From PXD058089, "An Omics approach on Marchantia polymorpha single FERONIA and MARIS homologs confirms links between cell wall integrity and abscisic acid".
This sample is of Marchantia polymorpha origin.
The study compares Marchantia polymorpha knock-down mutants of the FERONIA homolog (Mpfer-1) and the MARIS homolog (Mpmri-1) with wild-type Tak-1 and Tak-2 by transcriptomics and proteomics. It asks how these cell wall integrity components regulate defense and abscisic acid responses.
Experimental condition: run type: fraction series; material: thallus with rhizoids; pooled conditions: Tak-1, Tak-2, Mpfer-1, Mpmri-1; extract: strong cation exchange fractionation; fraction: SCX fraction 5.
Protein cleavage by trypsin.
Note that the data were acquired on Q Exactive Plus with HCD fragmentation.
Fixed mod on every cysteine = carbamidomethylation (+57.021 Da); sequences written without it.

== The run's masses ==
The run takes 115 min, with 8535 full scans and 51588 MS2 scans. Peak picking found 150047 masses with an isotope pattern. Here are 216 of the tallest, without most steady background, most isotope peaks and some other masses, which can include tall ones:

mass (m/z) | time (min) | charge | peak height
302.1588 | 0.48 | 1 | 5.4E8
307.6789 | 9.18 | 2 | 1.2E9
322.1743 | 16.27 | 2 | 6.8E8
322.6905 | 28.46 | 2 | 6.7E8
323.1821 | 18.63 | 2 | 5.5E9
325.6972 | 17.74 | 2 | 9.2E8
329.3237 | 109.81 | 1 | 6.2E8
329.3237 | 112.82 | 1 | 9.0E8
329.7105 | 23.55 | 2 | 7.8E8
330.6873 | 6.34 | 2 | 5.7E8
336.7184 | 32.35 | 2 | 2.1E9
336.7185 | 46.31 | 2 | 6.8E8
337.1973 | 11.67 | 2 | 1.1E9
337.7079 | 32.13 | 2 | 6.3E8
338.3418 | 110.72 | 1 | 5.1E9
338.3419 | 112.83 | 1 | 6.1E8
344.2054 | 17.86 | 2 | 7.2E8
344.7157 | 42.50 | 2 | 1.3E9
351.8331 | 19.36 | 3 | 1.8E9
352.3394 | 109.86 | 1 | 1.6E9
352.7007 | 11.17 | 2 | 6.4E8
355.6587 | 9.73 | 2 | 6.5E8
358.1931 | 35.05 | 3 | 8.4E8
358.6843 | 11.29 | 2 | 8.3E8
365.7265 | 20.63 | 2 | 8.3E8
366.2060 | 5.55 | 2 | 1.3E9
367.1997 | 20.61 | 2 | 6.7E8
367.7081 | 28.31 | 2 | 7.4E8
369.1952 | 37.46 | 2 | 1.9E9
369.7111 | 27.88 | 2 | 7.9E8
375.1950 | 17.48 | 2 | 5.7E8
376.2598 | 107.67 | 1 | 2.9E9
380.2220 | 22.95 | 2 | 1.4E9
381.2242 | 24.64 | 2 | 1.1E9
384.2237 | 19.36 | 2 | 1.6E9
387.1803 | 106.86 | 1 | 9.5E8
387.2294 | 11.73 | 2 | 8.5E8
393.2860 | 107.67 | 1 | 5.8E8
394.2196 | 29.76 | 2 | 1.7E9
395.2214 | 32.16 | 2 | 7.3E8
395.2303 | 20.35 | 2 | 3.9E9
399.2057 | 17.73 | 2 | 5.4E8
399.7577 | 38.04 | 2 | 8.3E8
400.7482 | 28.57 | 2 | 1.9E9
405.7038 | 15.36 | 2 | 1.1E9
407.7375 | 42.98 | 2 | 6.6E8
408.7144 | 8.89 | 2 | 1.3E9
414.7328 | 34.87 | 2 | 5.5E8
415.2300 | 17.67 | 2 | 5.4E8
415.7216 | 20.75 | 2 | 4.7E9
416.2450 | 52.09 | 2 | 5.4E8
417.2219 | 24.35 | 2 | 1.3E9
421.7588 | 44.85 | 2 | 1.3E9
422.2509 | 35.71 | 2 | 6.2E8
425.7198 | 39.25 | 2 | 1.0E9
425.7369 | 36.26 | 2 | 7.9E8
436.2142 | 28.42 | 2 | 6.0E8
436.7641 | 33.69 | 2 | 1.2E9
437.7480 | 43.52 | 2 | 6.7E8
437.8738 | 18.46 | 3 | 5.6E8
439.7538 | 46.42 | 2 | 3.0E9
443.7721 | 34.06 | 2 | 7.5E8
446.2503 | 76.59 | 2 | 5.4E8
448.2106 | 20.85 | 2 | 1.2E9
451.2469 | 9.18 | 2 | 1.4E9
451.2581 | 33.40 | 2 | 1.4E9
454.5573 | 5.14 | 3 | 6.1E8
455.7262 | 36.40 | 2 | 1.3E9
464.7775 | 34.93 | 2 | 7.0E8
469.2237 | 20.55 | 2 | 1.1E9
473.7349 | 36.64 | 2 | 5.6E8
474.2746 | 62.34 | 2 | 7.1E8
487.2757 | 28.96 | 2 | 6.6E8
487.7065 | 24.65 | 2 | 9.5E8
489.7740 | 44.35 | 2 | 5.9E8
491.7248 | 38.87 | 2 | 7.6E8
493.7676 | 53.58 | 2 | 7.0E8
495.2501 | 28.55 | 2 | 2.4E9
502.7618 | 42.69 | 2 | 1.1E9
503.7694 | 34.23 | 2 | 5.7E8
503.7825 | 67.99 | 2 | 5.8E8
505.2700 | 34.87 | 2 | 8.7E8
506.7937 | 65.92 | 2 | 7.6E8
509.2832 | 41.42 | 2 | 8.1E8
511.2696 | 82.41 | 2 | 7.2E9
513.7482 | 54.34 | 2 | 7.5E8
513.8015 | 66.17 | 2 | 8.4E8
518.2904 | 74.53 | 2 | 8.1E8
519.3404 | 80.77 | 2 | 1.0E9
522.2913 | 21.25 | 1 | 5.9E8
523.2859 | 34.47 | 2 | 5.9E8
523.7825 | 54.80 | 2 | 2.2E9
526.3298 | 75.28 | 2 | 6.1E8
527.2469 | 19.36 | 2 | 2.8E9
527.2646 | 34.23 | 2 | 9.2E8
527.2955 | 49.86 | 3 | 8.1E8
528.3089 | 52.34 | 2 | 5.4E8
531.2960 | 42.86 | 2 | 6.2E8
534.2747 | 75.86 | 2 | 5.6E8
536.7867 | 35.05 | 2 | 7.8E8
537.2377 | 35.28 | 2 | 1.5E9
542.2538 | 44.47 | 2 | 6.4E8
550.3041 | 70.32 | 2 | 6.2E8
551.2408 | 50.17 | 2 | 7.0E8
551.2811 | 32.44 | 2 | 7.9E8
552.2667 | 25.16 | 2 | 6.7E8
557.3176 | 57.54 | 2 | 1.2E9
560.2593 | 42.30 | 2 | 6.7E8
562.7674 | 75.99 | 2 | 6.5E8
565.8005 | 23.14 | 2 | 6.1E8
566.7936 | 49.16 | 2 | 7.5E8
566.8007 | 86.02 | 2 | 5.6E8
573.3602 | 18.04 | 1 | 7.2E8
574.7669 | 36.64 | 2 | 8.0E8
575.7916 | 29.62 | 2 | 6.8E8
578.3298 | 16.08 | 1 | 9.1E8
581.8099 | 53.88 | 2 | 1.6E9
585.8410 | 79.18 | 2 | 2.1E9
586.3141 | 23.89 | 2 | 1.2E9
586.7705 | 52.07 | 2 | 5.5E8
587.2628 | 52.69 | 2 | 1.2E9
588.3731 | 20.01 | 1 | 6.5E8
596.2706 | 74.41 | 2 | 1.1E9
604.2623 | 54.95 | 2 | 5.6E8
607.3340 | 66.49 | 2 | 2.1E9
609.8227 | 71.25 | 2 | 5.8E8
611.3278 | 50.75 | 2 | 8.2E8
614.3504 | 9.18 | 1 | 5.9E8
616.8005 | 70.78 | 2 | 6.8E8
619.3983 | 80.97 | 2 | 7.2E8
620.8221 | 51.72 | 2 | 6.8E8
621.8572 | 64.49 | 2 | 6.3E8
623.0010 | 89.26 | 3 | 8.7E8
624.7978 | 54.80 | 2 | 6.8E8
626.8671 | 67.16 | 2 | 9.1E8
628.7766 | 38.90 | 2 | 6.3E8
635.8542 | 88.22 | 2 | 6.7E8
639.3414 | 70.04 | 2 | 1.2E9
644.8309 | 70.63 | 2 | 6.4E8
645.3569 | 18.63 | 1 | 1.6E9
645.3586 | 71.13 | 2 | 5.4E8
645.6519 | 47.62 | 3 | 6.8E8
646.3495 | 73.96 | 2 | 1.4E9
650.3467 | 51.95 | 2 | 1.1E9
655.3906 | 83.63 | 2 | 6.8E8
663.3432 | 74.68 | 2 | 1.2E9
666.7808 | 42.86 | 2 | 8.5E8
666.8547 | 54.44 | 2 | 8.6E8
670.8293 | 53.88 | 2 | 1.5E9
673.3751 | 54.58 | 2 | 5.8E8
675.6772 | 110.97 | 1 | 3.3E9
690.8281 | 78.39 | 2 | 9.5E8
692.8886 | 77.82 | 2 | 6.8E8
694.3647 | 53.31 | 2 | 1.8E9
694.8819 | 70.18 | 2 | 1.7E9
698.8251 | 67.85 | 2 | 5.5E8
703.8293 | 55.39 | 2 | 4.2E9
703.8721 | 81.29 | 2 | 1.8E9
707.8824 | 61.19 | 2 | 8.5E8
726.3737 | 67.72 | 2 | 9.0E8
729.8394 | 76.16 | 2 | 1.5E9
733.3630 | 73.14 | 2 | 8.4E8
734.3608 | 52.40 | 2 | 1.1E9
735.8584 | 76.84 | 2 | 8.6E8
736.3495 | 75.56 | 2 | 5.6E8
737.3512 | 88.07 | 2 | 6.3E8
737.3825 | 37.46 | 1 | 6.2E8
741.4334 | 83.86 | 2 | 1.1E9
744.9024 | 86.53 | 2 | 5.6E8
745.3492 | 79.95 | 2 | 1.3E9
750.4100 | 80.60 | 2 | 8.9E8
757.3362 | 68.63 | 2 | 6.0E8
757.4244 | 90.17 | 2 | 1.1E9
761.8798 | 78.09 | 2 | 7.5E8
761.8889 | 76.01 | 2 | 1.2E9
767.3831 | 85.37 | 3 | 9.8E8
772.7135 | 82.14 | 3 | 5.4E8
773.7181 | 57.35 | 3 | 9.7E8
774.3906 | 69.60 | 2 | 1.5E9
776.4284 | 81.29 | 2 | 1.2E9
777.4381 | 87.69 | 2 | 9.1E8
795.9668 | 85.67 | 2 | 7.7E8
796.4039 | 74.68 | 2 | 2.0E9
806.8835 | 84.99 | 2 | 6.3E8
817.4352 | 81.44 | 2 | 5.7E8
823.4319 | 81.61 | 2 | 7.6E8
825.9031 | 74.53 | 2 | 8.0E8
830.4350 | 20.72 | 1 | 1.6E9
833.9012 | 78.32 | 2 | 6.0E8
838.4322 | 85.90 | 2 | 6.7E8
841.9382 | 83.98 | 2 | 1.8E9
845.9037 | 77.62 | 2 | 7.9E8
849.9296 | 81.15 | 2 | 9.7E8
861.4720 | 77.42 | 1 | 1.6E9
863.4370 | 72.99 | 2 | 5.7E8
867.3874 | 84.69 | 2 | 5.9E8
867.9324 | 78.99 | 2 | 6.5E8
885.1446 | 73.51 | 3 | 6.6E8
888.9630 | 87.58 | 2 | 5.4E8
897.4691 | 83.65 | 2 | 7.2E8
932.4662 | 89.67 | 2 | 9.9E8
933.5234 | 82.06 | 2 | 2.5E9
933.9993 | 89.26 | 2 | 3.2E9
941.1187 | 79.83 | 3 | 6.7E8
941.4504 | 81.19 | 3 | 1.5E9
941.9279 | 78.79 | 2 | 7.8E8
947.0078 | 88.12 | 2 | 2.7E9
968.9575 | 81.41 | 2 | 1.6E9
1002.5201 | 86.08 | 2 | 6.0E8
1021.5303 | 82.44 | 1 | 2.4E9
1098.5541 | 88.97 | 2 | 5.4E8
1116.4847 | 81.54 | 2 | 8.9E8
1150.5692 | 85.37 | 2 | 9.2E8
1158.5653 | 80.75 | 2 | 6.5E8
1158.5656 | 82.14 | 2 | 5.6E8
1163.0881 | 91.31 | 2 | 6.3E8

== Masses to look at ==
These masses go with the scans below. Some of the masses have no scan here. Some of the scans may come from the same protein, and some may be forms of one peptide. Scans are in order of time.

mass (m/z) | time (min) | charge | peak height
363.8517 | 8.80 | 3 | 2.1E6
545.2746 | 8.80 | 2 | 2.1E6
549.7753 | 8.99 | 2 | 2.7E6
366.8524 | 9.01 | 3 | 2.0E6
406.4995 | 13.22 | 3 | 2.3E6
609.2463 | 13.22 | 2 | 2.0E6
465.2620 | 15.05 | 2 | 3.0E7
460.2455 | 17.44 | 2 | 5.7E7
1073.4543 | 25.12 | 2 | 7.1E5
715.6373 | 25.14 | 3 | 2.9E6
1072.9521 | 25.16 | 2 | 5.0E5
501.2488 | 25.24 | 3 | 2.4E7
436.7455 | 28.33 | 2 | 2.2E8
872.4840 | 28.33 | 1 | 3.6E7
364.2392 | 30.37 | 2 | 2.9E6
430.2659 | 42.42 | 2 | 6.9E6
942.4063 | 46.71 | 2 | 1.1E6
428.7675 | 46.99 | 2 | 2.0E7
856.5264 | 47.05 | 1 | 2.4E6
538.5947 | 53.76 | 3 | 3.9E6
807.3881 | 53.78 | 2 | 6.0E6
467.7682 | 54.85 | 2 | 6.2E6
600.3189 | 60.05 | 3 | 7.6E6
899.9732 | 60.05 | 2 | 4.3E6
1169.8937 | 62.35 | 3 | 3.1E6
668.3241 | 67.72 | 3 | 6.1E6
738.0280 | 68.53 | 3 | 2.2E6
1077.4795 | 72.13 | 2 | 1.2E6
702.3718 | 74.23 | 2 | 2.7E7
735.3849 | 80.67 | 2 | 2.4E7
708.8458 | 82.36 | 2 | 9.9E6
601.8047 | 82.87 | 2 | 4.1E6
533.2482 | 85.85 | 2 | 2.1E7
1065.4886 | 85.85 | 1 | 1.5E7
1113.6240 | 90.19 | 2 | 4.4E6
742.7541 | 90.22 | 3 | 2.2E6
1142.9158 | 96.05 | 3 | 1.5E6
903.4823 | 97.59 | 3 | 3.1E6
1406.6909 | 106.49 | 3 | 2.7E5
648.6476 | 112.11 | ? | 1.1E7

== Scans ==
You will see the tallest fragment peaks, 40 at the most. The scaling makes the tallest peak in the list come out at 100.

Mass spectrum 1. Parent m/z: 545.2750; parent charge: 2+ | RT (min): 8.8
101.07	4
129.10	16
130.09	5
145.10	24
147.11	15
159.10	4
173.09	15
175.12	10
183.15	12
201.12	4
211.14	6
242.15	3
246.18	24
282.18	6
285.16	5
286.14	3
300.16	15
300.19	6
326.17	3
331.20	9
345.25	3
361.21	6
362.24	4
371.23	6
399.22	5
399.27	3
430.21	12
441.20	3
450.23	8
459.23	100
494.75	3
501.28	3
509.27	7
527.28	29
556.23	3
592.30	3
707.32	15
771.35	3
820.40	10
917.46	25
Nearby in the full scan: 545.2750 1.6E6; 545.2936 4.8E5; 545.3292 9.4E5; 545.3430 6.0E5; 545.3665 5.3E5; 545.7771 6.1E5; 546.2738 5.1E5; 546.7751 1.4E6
Best candidate: TAPLDDDSKK
Assignment confidence: 0.99
Identified fragments:
y1-H2O: 129.10
y1-NH3: 130.09
a2: 145.10
y1: 147.11
b2: 173.09
internal PL-CO: 183.15
internal PL: 211.14
a3: 242.15
internal APL: 282.18
internal PLD: 326.17
y3: 362.24
y8-H2O++: 450.23
y8++: 459.23
y9++: 494.75
y5: 592.30
y6: 707.32
y7: 820.40
y8: 917.46

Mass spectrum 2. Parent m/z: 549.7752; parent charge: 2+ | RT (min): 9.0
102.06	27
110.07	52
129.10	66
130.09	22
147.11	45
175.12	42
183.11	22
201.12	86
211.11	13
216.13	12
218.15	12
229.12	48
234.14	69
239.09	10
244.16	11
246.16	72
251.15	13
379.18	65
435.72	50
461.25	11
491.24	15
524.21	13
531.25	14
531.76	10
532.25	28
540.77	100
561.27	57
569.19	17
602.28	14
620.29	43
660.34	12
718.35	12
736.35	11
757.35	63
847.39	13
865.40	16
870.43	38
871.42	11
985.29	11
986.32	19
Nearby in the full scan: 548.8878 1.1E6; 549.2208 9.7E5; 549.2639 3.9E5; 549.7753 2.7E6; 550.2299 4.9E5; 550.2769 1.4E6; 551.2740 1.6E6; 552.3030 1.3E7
Best candidate: EVLHEQESK
Assignment confidence: 0.99
Identified fragments:
a1: 102.06
imm(H): 110.07
y1-H2O: 129.10
y1-NH3: 130.09
y1: 147.11
a2: 201.12
b2-H2O: 211.11
y2-H2O: 216.13
b2: 229.12
y2: 234.14
internal LH: 251.15
y6++: 379.18
y7++: 435.72
b4-H2O: 461.25
y4: 491.24
internal HEQE: 524.21
parent-H2O++: 540.77
y5-H2O: 602.28
y5: 620.29
b6-H2O: 718.35
b6: 736.35
y6: 757.35
b7-H2O: 847.39
b7: 865.40
y7: 870.43

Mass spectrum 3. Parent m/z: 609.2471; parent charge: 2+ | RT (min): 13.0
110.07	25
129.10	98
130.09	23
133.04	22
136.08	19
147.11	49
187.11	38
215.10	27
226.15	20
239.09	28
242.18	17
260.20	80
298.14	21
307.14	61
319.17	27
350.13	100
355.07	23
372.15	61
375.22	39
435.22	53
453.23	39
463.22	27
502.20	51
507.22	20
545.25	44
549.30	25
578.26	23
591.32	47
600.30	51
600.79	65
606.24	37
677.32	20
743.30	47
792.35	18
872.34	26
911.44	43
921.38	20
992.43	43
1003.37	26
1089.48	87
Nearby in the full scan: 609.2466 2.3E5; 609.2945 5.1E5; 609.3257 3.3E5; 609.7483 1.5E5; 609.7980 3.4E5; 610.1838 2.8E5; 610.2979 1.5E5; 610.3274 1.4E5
Best candidate: DVMEHGDDSGR
Assignment confidence: 0.90
Identified fragments:
imm(H): 110.07
a2: 187.11
b2: 215.10
y3: 319.17
y7++: 372.15
y9++: 502.20
y6: 606.24
y7: 743.30
y8: 872.34
y9: 1003.37
Probably mixed in: KPAEDVAAECK/2 at m/z 609.29, with y1 147.11, b2 226.15, y2 307.14, y4 507.22, y5 578.26, y6 677.32, y7 792.35, b9 911.44, y9 992.43, y10 1089.48

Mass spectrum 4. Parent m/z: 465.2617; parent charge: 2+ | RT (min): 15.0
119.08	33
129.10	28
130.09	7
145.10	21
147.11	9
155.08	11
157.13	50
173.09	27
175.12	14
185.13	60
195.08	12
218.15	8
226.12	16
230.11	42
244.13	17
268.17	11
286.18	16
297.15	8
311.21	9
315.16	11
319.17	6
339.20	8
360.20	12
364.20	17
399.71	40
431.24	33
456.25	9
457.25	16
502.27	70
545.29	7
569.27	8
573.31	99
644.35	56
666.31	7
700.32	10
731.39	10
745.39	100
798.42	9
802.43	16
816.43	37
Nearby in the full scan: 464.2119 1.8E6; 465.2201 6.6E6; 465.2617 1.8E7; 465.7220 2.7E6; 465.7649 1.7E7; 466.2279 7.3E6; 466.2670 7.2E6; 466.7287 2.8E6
Best candidate: IATAAAAQGR
Assignment confidence: 0.99
Identified fragments:
internal AT-CO: 145.10
internal AT-H2O: 155.08
a2: 157.13
internal AT: 173.09
y1: 175.12
b2: 185.13
internal ATA-H2O: 226.12
internal ATA: 244.13
b3-H2O: 268.17
b3: 286.18
internal ATAA: 315.16
b4-H2O: 339.20
y3: 360.20
y8-H2O++: 364.20
y9-H2O++: 399.71
y4: 431.24
parent-H2O++: 456.25
y5: 502.27
y6: 573.31
y7: 644.35
y8: 745.39
y9-H2O: 798.42
y9: 816.43

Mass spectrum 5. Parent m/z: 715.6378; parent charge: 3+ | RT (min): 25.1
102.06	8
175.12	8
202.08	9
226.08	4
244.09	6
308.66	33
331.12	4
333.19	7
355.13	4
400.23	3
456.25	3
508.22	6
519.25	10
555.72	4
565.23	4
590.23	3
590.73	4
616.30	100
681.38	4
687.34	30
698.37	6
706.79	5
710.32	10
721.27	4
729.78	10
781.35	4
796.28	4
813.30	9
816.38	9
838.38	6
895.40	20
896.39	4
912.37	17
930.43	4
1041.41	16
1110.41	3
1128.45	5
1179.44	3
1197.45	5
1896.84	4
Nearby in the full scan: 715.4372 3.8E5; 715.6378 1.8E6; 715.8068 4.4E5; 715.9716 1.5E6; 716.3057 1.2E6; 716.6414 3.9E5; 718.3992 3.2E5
Best candidate: NSETHEDVESSNEAPGESAR
Assignment confidence: 0.99
Identified fragments:
imm(E): 102.06
y1: 175.12
b2: 202.08
internal NE-H2O: 226.08
internal NE: 244.09
y6++: 308.66
b3: 331.12
y3: 333.19
y5: 519.25
b10-H2O++: 555.72
y6: 616.30
y7: 687.34
b13-NH3++: 721.27
b13++: 729.78
b7-NH3: 796.28
b7: 813.30
y8: 816.38
b8: 912.37
y9: 930.43
b9: 1041.41
b10: 1128.45
b11-H2O: 1197.45

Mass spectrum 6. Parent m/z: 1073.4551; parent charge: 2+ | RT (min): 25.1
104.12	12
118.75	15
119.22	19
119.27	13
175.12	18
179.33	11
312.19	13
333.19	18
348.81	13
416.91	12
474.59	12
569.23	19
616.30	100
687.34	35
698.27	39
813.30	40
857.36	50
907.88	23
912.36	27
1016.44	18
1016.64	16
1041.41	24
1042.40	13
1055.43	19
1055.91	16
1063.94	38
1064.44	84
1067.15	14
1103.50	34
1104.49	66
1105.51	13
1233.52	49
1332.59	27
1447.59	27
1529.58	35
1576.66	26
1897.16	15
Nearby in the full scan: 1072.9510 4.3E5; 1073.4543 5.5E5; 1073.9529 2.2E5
Best candidate: NSETHEDVESSNEAPGESAR selected as M+1
Assignment confidence: 0.99
Identified fragments:
y1: 175.12
y3: 333.19
b5: 569.23
y6: 616.30
y7: 687.34
b6: 698.27
b7: 813.30
y16++: 857.36
y17++: 907.88
b8: 912.36
b9: 1041.41
parent-H2O++: 1063.94
parent-NH3++: 1064.44
y11: 1104.49
y12: 1233.52
y13: 1332.59
b14: 1529.58
y15: 1576.66

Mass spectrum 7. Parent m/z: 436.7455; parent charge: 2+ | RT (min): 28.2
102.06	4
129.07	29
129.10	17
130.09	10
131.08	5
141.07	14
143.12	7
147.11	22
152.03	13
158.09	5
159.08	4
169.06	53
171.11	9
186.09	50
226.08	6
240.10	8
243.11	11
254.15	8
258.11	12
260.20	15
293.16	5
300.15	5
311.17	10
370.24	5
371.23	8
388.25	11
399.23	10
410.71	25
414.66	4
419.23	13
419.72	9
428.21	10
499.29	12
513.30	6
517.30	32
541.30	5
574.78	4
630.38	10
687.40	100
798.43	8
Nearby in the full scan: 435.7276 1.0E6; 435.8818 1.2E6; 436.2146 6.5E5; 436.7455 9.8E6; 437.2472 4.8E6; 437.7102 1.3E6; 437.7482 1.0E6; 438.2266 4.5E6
Best candidate: GQGIEQLK
Assignment confidence: 0.99
Identified fragments:
imm(E): 102.06
y1-H2O: 129.10
y1-NH3: 130.09
internal GI-CO: 143.12
y1: 147.11
a2: 158.09
b2-NH3: 169.06
internal GI: 171.11
b2: 186.09
b3-NH3: 226.08
internal EQ-H2O: 240.10
b3: 243.11
internal EQ: 258.11
y2: 260.20
internal GIE: 300.15
y3-H2O: 370.24
y3-NH3: 371.23
y3: 388.25
y7-H2O++: 399.23
internal QGIE: 428.21
y4-H2O: 499.29
y4: 517.30
y5: 630.38
y6: 687.40
y7-NH3: 798.43

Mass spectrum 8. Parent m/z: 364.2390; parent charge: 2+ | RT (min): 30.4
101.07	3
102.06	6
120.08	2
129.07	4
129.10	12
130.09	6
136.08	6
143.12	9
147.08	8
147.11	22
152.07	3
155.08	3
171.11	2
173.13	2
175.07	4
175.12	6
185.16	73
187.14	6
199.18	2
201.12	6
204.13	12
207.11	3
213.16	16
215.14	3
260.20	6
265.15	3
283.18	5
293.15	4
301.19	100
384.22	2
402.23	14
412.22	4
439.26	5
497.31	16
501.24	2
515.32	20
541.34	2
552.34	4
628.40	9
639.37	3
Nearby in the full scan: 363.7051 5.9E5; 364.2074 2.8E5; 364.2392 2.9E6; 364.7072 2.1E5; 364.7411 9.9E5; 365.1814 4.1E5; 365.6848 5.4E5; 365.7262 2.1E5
Best candidate: VILTPGK
Assignment confidence: 0.99
Identified fragments:
y1-H2O: 129.10
y1-NH3: 130.09
y1: 147.11
internal PG: 155.08
a2: 185.16
internal LT-CO: 187.14
y2: 204.13
b2: 213.16
internal LT: 215.14
y3-H2O: 283.18
y3: 301.19
y4-H2O: 384.22
y4: 402.23
y5-H2O: 497.31
y5: 515.32
y6: 628.40

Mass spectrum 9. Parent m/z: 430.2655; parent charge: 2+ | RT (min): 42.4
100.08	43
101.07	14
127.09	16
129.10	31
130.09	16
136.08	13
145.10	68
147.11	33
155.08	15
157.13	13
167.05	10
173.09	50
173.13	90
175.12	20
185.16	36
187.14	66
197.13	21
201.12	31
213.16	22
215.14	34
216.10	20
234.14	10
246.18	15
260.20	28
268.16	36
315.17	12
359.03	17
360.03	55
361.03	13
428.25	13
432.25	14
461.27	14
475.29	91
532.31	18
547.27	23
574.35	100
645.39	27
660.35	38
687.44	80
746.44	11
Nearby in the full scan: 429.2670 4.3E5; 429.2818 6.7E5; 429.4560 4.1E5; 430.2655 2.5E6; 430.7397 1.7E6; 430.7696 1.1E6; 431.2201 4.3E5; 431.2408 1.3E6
Best candidate: ATLVSQLK
Assignment confidence: 0.99
Identified fragments:
imm(Q): 101.07
y1-H2O: 129.10
y1-NH3: 130.09
a2: 145.10
y1: 147.11
b2-H2O: 155.08
b2: 173.09
internal LV-CO: 185.16
internal TL-CO: 187.14
internal TL-H2O: 197.13
internal LV: 213.16
internal TL: 215.14
internal SQ: 216.10
y2: 260.20
b3-H2O: 268.16
internal VSQ: 315.17
internal LVSQ: 428.25
y4: 475.29
y5: 574.35
y6: 687.44

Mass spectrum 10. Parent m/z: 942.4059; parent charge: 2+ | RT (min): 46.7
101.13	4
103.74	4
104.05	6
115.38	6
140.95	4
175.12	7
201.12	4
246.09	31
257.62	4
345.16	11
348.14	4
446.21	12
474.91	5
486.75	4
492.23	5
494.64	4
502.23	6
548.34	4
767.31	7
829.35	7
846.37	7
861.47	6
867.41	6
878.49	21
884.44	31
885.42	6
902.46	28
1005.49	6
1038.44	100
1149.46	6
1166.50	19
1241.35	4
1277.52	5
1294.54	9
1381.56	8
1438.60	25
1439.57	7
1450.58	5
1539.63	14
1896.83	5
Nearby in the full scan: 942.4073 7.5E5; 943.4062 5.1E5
Best candidate: MNVTGSQQPSSGSMGMER
Assignment confidence: 0.99
Identified fragments:
imm(M): 104.05
y1: 175.12
internal VT: 201.12
b2: 246.09
b3: 345.16
b4: 446.21
y4: 492.23
y7: 767.31
b8-NH3: 829.35
b8: 846.37
y10: 1038.44
y11-NH3: 1149.46
y11: 1166.50
y12-NH3: 1277.52
y12: 1294.54
y13: 1381.56
y14: 1438.60
y15: 1539.63

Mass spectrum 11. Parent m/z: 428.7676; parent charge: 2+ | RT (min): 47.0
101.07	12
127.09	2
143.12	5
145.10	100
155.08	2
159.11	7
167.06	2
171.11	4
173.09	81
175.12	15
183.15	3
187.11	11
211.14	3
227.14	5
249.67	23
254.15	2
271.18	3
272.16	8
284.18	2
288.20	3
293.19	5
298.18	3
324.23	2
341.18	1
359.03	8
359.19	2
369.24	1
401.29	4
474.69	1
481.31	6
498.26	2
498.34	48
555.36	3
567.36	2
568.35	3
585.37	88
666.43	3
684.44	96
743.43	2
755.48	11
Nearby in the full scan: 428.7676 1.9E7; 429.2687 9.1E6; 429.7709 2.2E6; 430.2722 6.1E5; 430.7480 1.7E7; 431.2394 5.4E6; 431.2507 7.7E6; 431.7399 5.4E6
Best candidate: TAVSPLLR
Assignment confidence: 0.99
Identified fragments:
internal AV-CO: 143.12
a2: 145.10
b2-H2O: 155.08
internal VS-CO: 159.11
internal AV: 171.11
b2: 173.09
y1: 175.12
internal PL-CO: 183.15
internal VS: 187.11
internal PL: 211.14
y4++: 249.67
b3-H2O: 254.15
y2-NH3: 271.18
b3: 272.16
y5-H2O++: 284.18
y2: 288.20
y5++: 293.19
internal SPL: 298.18
internal PLL: 324.23
b4-H2O: 341.18
b4: 359.19
y3: 401.29
y4-NH3: 481.31
y4: 498.34
y5-H2O: 567.36
y5-NH3: 568.35
y5: 585.37
y6-H2O: 666.43
y6: 684.44
y7: 755.48

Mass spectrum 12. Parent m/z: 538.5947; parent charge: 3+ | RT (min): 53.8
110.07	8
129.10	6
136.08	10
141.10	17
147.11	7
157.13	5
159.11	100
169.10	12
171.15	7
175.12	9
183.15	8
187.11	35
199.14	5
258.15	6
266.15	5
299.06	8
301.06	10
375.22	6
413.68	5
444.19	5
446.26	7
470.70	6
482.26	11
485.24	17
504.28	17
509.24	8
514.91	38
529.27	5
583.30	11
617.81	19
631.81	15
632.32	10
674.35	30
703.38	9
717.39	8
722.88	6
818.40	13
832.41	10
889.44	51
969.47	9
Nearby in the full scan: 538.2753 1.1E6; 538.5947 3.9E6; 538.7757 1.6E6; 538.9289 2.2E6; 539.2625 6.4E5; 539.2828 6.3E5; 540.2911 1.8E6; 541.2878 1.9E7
Best candidate: APLS[+79.9663]PVHDNVTVER
Assignment confidence: 0.99
Identified fragments:
imm(H): 110.07
a2: 141.10
b2: 169.10
y1: 175.12
y8++: 485.24
y4: 504.28
y13+++: 514.91
y10++: 583.30
y11-H3PO4++: 617.81
y12-H3PO4++: 674.35
y6: 717.39
y13-H3PO4++: 722.88
y7: 832.41
y8: 969.47

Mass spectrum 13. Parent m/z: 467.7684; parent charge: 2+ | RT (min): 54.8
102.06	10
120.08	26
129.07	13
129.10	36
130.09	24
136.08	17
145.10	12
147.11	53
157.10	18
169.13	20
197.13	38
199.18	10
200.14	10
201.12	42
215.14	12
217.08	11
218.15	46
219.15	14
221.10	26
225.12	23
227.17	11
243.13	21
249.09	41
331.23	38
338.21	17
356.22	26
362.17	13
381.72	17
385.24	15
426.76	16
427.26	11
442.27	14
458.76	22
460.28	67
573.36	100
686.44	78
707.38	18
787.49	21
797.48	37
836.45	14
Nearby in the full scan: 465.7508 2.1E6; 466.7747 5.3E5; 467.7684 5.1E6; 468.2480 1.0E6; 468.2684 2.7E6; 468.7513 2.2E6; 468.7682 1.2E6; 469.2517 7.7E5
Best candidate: M[+15.9949]TLIEIAK
Assignment confidence: 0.99
Identified fragments:
imm(E): 102.06
y1-H2O: 129.10
y1-NH3: 130.09
y1: 147.11
internal TL-H2O: 197.13
internal LI-CO: 199.18
y2-H2O: 200.14
y2-NH3: 201.12
internal TL: 215.14
y2: 218.15
a2: 221.10
internal IE-H2O: 225.12
internal LI: 227.17
internal IE: 243.13
b2: 249.09
y3: 331.23
internal LIE-H2O: 338.21
internal LIE: 356.22
b3: 362.17
y7-H2O++: 385.24
internal IEIA: 427.26
y4-H2O: 442.27
parent-H2O++: 458.76
y4: 460.28
y5: 573.36
y6: 686.44
y7: 787.49

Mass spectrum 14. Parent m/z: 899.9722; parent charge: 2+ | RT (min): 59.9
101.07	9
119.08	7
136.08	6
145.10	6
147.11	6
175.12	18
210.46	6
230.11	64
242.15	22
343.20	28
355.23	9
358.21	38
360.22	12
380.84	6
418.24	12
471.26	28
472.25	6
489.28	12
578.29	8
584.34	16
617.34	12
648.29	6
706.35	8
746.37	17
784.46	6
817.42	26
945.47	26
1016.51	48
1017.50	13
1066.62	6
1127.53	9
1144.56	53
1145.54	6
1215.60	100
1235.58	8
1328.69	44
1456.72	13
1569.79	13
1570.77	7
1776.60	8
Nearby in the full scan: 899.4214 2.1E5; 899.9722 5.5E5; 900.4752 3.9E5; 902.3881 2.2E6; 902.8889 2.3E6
Best candidate: TQLQIAQAQAEQAGSVR
Assignment confidence: 0.99
Identified fragments:
imm(Q): 101.07
y1: 175.12
b2: 230.11
internal QL: 242.15
b3: 343.20
internal LQI: 355.23
y4: 418.24
b4: 471.26
y5-NH3: 472.25
y5: 489.28
b5: 584.34
y6: 617.34
y7: 746.37
y8: 817.42
y9: 945.47
y10: 1016.51
y11-NH3: 1127.53
y11: 1144.56
y12: 1215.60
y13: 1328.69

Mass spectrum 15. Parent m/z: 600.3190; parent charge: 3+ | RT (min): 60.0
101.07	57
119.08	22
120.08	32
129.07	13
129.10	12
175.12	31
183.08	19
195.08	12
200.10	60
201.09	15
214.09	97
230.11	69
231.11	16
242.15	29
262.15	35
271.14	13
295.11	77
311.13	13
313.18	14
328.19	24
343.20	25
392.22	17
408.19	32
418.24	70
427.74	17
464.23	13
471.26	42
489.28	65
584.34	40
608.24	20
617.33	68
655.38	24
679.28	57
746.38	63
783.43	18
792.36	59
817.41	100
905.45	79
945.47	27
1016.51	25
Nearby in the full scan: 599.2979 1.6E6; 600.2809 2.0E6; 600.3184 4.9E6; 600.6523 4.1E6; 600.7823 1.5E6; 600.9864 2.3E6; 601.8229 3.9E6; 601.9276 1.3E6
Same neutral mass as scan 14, at another charge and at about the same time. Shared peaks include that scan's y1, y4, y5, y6, y7, y8, y9 and y10.
Best candidate: TQLQIAQAQAEQAGSVR
Assignment confidence: 0.99
Identified fragments:
imm(Q): 101.07
internal AG: 129.07
y1: 175.12
internal AE-H2O: 183.08
internal AQ: 200.10
internal AE: 201.09
b2: 230.11
internal QL: 242.15
internal AQA: 271.14
internal QIA: 313.18
b3: 343.20
y4: 418.24
y9-H2O++: 464.23
b4: 471.26
y5: 489.28
b5: 584.34
y6: 617.33
b6: 655.38
y7: 746.38
b7: 783.43
y8: 817.41
y9: 945.47
y10: 1016.51
Probably mixed in: FM[+15.9949]IIACADSR/2 at m/z 600.28, with y2 262.15, b2 295.11, b3 408.19, y5 608.24, y6 679.28, y7 792.36, y8 905.45

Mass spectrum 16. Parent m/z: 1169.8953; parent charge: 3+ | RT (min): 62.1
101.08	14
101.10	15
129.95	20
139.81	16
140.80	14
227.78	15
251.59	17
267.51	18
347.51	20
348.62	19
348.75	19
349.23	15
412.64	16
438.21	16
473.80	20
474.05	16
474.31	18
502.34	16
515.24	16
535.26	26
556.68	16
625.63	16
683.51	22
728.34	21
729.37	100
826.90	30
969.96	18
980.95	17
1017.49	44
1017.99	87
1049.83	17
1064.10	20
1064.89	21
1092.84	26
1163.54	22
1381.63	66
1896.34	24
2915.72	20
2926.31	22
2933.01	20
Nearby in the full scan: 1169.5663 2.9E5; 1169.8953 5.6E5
Best candidate: unassigned

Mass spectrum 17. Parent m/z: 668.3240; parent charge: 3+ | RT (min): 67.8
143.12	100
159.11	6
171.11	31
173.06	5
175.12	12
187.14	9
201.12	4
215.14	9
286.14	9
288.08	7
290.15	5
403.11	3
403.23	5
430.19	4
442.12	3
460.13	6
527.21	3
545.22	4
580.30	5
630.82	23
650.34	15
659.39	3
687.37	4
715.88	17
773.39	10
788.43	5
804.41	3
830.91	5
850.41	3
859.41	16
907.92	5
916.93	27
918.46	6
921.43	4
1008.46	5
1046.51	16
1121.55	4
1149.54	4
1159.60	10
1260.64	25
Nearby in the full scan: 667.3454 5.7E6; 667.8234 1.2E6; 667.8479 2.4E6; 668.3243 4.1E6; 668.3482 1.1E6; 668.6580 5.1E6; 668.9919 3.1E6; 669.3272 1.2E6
Best candidate: GLDGDDGITLEEEQKLDR
Assignment confidence: 0.99
Identified fragments:
a2: 143.12
b2: 171.11
internal DG: 173.06
y1: 175.12
internal IT-CO: 187.14
internal IT: 215.14
b3: 286.14
internal DGD: 288.08
y2: 290.15
internal DGDD: 403.11
y3: 403.23
y9++: 580.30
y10++: 630.82
y11++: 687.37
y12++: 715.88
y13++: 773.39
y6: 788.43
y14++: 830.91
y15-H2O++: 850.41
y15++: 859.41
y16-H2O++: 907.92
y16++: 916.93
y8: 1046.51
y9: 1159.60
y10: 1260.64

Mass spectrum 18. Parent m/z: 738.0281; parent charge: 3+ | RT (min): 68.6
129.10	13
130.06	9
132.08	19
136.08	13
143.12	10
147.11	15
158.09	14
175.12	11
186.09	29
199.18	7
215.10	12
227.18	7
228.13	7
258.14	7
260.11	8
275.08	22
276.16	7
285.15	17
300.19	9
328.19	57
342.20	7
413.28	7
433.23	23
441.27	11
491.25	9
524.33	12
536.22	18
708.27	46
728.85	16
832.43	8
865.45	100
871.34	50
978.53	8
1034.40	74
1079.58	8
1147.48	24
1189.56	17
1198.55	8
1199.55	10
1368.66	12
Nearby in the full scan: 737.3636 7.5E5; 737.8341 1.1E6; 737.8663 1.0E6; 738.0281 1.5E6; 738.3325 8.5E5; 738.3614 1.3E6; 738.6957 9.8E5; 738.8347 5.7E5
Best candidate: NCNATIAVDSSTIPEDHIVR
Assignment confidence: 0.90
Identified fragments:
y1-NH3: 158.09
y1: 175.12
b2: 275.08
y7++: 433.23
y4: 524.33
y7: 865.45
y8: 978.53
y9: 1079.58
y12: 1368.66

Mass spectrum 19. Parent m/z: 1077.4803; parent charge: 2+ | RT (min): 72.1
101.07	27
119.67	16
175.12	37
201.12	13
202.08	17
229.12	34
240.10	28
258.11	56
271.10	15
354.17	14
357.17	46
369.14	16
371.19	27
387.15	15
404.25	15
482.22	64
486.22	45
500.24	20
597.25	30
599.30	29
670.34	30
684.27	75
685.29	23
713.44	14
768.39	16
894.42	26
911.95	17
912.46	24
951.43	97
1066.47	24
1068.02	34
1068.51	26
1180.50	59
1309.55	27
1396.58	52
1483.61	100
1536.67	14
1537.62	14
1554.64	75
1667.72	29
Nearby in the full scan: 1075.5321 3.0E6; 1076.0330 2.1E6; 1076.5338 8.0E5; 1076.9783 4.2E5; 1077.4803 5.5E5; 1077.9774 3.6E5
Best candidate: VEQELASSENDGPISDCFR selected as M+1
Assignment confidence: 0.99
Identified fragments:
imm(Q): 101.07
y1: 175.12
a2: 201.12
b2: 229.12
internal EQ-H2O: 240.10
internal EQ: 258.11
b3: 357.17
internal EQE-H2O: 369.14
internal QEL: 371.19
internal EQE: 387.15
y3: 482.22
b4: 486.22
internal EQEL: 500.24
y4: 597.25
b5: 599.30
b6: 670.34
y5: 684.27
y7: 894.42
y8: 951.43
y9: 1066.47
y10: 1180.50
y11: 1309.55
y12: 1396.58
y13: 1483.61
y14-NH3: 1537.62
y14: 1554.64
y15: 1667.72

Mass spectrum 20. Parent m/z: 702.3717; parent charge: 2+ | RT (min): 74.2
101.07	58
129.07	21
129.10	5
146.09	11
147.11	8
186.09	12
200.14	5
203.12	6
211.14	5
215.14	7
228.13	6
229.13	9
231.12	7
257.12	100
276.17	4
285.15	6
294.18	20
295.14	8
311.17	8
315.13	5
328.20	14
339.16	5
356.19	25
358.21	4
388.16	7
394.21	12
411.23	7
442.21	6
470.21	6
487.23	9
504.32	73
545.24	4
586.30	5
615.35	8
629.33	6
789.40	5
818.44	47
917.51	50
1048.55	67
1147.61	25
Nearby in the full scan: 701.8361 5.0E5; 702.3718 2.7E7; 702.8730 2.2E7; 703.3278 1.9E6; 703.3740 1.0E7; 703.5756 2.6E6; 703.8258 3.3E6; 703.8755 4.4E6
Best candidate: AGQVMVDAQPIFK
Assignment confidence: 0.99
Identified fragments:
a2: 101.07
b2: 129.07
y1-H2O: 129.10
y1: 147.11
internal GQ: 186.09
internal QV-CO: 200.14
internal VM-CO: 203.12
internal PI: 211.14
internal QV: 228.13
a3: 229.13
internal VM: 231.12
b3: 257.12
y2-H2O: 276.17
internal GQV: 285.15
y2: 294.18
internal DAQ: 315.13
a4: 328.20
b4-NH3: 339.16
b4: 356.19
internal PIF: 358.21
b5-NH3: 470.21
b5: 487.23
y4: 504.32
b6: 586.30
y5-NH3: 615.35
y11-H2O++: 629.33
y7: 818.44
y8: 917.51
y9: 1048.55
y10: 1147.61

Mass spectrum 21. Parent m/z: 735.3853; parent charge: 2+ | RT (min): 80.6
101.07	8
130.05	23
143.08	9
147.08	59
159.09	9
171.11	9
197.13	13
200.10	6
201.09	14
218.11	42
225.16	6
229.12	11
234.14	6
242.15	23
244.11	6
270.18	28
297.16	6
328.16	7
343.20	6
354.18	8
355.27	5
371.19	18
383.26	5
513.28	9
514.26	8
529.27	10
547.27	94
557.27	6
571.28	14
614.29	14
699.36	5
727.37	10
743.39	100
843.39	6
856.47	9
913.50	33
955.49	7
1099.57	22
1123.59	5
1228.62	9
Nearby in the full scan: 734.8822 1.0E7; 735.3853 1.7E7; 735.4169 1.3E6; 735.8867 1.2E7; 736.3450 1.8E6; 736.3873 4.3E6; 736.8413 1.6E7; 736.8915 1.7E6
Best candidate: AAVEWGIPVPTDSK
Assignment confidence: 0.99
Identified fragments:
b2: 143.08
imm(W): 159.09
internal AV: 171.11
internal PV: 197.13
internal VE: 229.12
y2: 234.14
b3: 242.15
internal WG: 244.11
a4: 343.20
b4: 371.19
y5-H2O: 529.27
y5: 547.27
b5: 557.27
b6: 614.29
b7: 727.37
y7: 743.39
y8: 856.47
y9: 913.50
y10: 1099.57
y11: 1228.62

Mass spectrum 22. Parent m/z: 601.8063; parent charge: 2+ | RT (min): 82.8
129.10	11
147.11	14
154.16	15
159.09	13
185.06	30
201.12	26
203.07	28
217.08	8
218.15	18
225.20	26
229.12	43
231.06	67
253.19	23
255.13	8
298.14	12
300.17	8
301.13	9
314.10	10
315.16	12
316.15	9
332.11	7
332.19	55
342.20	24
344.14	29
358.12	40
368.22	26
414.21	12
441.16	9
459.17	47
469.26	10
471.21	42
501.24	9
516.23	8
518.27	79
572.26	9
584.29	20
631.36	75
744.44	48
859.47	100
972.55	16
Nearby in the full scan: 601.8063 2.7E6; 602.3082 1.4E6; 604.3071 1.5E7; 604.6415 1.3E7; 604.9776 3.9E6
Best candidate: DDIDILWNAK
Assignment confidence: 0.99
Identified fragments:
y1-H2O: 129.10
y1: 147.11
imm(W): 159.09
y2-NH3: 201.12
a2: 203.07
y2: 218.15
internal DI: 229.12
b2: 231.06
internal LW: 300.17
internal WN: 301.13
y3-NH3: 315.16
a3: 316.15
y3: 332.19
internal IDI: 342.20
b3: 344.14
internal LWN: 414.21
b4-H2O: 441.16
b4: 459.17
y4-NH3: 501.24
y4: 518.27
b5: 572.26
y5: 631.36
y6: 744.44
y7: 859.47
y8: 972.55

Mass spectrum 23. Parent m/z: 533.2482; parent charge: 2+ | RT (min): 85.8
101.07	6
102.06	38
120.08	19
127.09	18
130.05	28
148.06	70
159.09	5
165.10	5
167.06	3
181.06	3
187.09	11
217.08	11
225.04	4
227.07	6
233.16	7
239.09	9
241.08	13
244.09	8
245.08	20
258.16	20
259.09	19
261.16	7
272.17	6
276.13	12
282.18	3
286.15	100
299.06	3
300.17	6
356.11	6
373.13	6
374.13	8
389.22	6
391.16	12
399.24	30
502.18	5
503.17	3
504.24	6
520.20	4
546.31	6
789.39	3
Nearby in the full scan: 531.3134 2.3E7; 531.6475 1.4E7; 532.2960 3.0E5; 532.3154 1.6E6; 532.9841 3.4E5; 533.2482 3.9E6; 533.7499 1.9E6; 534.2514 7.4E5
Best candidate: VWIFQDEE
Assignment confidence: 0.99
Identified fragments:
imm(Q): 101.07
imm(E): 102.06
imm(F): 120.08
y1-H2O: 130.05
y1: 148.06
imm(W): 159.09
internal DE-CO: 217.08
internal DE-H2O: 227.07
internal IF-CO: 233.16
internal QD: 244.09
internal DE: 245.08
a2: 258.16
y2-H2O: 259.09
internal IF: 261.16
internal WI-CO: 272.17
internal FQ: 276.13
b2: 286.15
internal WI: 300.17
internal QDE: 373.13
internal IFQ: 389.22
internal FQD: 391.16
b3: 399.24
y4-H2O: 502.18
internal IFQD: 504.24
internal FQDE: 520.20
b4: 546.31
b6: 789.39

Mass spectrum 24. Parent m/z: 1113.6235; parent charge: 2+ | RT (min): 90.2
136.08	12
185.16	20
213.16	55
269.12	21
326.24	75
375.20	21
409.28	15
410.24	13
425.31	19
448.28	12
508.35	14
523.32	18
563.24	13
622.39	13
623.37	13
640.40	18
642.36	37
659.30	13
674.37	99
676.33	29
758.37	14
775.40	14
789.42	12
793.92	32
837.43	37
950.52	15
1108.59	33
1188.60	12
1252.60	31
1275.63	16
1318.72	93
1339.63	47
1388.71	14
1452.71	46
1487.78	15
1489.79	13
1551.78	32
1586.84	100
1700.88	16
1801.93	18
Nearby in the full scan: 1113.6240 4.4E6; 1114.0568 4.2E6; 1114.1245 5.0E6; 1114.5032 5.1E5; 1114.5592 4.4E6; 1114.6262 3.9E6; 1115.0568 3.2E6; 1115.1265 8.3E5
Best candidate: VLLVTNPGNPLGTLYPESTLK
Assignment confidence: 0.99
Identified fragments:
imm(Y): 136.08
a2: 185.16
b2: 213.16
internal NPG: 269.12
b3: 326.24
b4: 425.31
y4: 448.28
b5-H2O: 508.35
b6-H2O: 622.39
b6-NH3: 623.37
b6: 640.40
y6: 674.37
y15++: 793.92
y7: 837.43
y8: 950.52
y10: 1108.59
y12: 1318.72
y14: 1489.79
y15: 1586.84
y16: 1700.88
y17: 1801.93

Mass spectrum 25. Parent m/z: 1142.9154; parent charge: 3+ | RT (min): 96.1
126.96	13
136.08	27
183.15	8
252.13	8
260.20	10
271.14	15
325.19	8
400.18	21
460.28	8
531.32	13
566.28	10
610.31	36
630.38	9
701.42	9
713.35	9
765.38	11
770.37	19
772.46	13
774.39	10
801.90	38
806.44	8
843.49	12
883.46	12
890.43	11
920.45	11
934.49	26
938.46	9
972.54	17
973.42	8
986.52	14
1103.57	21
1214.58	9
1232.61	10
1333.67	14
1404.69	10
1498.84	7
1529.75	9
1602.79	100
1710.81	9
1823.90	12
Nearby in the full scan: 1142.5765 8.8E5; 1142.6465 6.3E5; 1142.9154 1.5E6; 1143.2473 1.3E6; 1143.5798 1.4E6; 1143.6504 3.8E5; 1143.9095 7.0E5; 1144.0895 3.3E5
Best candidate: NGVEPIPVQPADTQTYIPTATEMEAAAVAAEIK selected as M+1
Assignment confidence: 0.99
Identified fragments:
imm(Y): 136.08
y2: 260.20
b3: 271.14
internal PVQ: 325.19
b4: 400.18
y4: 460.28
y5: 531.32
b6: 610.31
y6: 630.38
y7: 701.42
y8: 772.46
y16++: 801.90
b8: 806.44
y9: 843.49
b9: 934.49
y10: 972.54
y11: 1103.57
y12: 1232.61
y13: 1333.67
y14: 1404.69
b15-H2O: 1529.75
y16: 1602.79
b16: 1710.81
b17: 1823.90

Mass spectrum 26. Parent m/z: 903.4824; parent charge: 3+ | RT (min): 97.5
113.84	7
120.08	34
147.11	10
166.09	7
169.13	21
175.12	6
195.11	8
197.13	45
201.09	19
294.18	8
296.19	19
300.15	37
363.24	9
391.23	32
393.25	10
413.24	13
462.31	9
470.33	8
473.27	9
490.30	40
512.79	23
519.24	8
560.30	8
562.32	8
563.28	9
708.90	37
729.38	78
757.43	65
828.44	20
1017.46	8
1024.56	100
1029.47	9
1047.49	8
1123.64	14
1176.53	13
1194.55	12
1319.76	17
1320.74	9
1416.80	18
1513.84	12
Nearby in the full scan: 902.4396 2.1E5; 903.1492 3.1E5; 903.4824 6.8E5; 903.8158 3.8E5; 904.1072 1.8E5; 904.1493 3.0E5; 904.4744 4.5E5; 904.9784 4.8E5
Best candidate: AEVLFGDVDTFPPPVVPVVPLGGEEK selected as M+1
Assignment confidence: 0.99
Identified fragments:
imm(F): 120.08
y1: 147.11
internal PV-CO: 169.13
internal PP: 195.11
internal PV: 197.13
b2: 201.09
internal PPV: 294.18
internal PVV: 296.19
b3: 300.15
internal PPPV: 391.23
internal PPVV: 393.25
b4: 413.24
internal PPPVV: 490.30
y10++: 512.79
y5: 519.24
b5: 560.30
y11++: 562.32
y14++: 708.90
y7: 729.38
y15++: 757.43
y8: 828.44
y10: 1024.56
b10-H2O: 1029.47
b10: 1047.49
y11: 1123.64
y13: 1319.76
y14: 1416.80

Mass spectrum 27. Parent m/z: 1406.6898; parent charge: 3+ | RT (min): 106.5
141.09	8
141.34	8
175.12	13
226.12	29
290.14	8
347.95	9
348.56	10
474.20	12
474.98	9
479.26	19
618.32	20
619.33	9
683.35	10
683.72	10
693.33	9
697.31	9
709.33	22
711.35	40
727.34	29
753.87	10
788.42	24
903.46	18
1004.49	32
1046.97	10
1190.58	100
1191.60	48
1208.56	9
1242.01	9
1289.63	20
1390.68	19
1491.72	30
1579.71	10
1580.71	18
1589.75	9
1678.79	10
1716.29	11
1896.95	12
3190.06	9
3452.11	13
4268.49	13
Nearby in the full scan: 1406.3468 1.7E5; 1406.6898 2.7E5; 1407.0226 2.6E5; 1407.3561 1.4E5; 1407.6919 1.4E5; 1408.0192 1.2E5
Best candidate: none found

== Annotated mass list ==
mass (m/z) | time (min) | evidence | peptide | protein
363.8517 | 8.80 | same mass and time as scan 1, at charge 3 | TAPLDDDSKK | CID domain-containing protein (A0AAF6BQ93)
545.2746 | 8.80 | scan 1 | TAPLDDDSKK | CID domain-containing protein (A0AAF6BQ93)
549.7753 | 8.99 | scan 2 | EVLHEQESK | CID domain-containing protein (A0AAF6BQ93)
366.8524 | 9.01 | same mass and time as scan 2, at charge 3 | EVLHEQESK | CID domain-containing protein (A0AAF6BQ93)
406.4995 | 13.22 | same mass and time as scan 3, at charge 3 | DVMEHGDDSGR | CID domain-containing protein (A0AAF6BQ93)
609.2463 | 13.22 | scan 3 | DVMEHGDDSGR | CID domain-containing protein (A0AAF6BQ93)
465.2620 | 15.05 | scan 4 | IATAAAAQGR | methionine--tRNA ligase (A0A176W0G5)
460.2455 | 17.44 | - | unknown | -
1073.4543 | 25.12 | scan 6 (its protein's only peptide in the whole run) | NSETHEDVESSNEAPGESAR selected as M+1 | Uncharacterized protein (A0AAF6B882) (rests on one peptide)
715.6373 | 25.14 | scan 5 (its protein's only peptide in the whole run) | NSETHEDVESSNEAPGESAR | Uncharacterized protein (A0AAF6B882) (rests on one peptide)
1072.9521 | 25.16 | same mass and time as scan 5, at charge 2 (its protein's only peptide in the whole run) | NSETHEDVESSNEAPGESAR | Uncharacterized protein (A0AAF6B882) (rests on one peptide)
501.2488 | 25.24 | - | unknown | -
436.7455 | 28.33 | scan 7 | GQGIEQLK | rps3
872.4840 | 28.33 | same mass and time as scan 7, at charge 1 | GQGIEQLK | rps3
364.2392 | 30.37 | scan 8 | VILTPGK | Aminotransferase class I/classII large domain-containing protein (A0AAF6AR45)
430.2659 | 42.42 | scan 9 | ATLVSQLK | CID domain-containing protein (A0AAF6BQ93)
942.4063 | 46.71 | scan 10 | MNVTGSQQPSSGSMGMER | CID domain-containing protein (A0AAF6BQ93)
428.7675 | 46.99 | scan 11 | TAVSPLLR | Photosystem I reaction center subunit XI, chloroplastic (A0A176WCG6)
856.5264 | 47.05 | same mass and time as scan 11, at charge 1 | TAVSPLLR | Photosystem I reaction center subunit XI, chloroplastic (A0A176WCG6)
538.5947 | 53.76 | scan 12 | APLS[+79.9663]PVHDNVTVER | CID domain-containing protein (A0AAF6BQ93)
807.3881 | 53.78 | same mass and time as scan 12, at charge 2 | APLS[+79.9663]PVHDNVTVER | CID domain-containing protein (A0AAF6BQ93)
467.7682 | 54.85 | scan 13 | M[+15.9949]TLIEIAK | rps3
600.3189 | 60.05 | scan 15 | TQLQIAQAQAEQAGSVR | CID domain-containing protein (A0AAF6BQ93)
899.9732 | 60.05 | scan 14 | TQLQIAQAQAEQAGSVR | CID domain-containing protein (A0AAF6BQ93)
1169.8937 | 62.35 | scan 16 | unknown | -
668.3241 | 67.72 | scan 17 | GLDGDDGITLEEEQKLDR | methionine--tRNA ligase (A0A176W0G5)
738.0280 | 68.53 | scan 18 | NCNATIAVDSSTIPEDHIVR | methionine--tRNA ligase (A0A176W0G5)
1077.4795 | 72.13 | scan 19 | VEQELASSENDGPISDCFR selected as M+1 | Formin-like protein (A0AAF6B9B3)
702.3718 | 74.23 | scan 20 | AGQVMVDAQPIFK | methionine--tRNA ligase (A0A176W0G5)
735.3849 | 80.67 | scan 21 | AAVEWGIPVPTDSK | methionine--tRNA ligase (A0A176W0G5)
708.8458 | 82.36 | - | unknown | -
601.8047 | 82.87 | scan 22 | DDIDILWNAK | Formin-like protein (A0AAF6B9B3)
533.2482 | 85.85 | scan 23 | VWIFQDEE | rps3
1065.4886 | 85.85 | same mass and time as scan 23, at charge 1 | VWIFQDEE | rps3
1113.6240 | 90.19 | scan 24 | VLLVTNPGNPLGTLYPESTLK | Aminotransferase class I/classII large domain-containing protein (A0AAF6AR45)
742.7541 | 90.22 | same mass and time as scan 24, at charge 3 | VLLVTNPGNPLGTLYPESTLK | Aminotransferase class I/classII large domain-containing protein (A0AAF6AR45)
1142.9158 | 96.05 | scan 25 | NGVEPIPVQPADTQTYIPTATEMEAAAVAAEIK selected as M+1 | Aminotransferase class I/classII large domain-containing protein (A0AAF6AR45)
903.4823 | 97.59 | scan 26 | AEVLFGDVDTFPPPVVPVVPLGGEEK selected as M+1 | Formin-like protein (A0AAF6B9B3)
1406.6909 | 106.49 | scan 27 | unknown | -
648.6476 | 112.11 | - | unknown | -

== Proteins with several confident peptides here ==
- Scans 1, 2, 3, 9, 10, 12, 14 and 15: 7 peptides of CID domain-containing protein (Mp_6g09520, A0AAF6BQ93). These scans cover residues 92-102, 133-146, 239-255, 261-277 and 326-353 of its 531 residues.
- Scans 4, 17, 18, 20 and 21: 5 peptides of methionine--tRNA ligase (AXG93_4022s1150, A0A176W0G5). These scans cover residues 126-143, 198-207, 349-362, 512-531 and 642-654 of its 692 residues.
- Scans 7, 13 and 23: 3 peptides of Small ribosomal subunit protein uS3c (rps3, P06356). These scans cover residues 88-95, 111-118 and 210-217 of its 217 residues.
- Scans 8, 24 and 25: 3 peptides of Aminotransferase class I/classII large domain-containing protein (Mp_1g17180, A0AAF6AR45). These scans cover residues 167-199, 205-225 and 406-412 of its 461 residues.
- Scans 19, 22 and 26: 3 peptides of Formin-like protein (Mp_4g12830, A0AAF6B9B3). These scans cover residues 314-323, 332-357 and 986-1004 of its 1119 residues.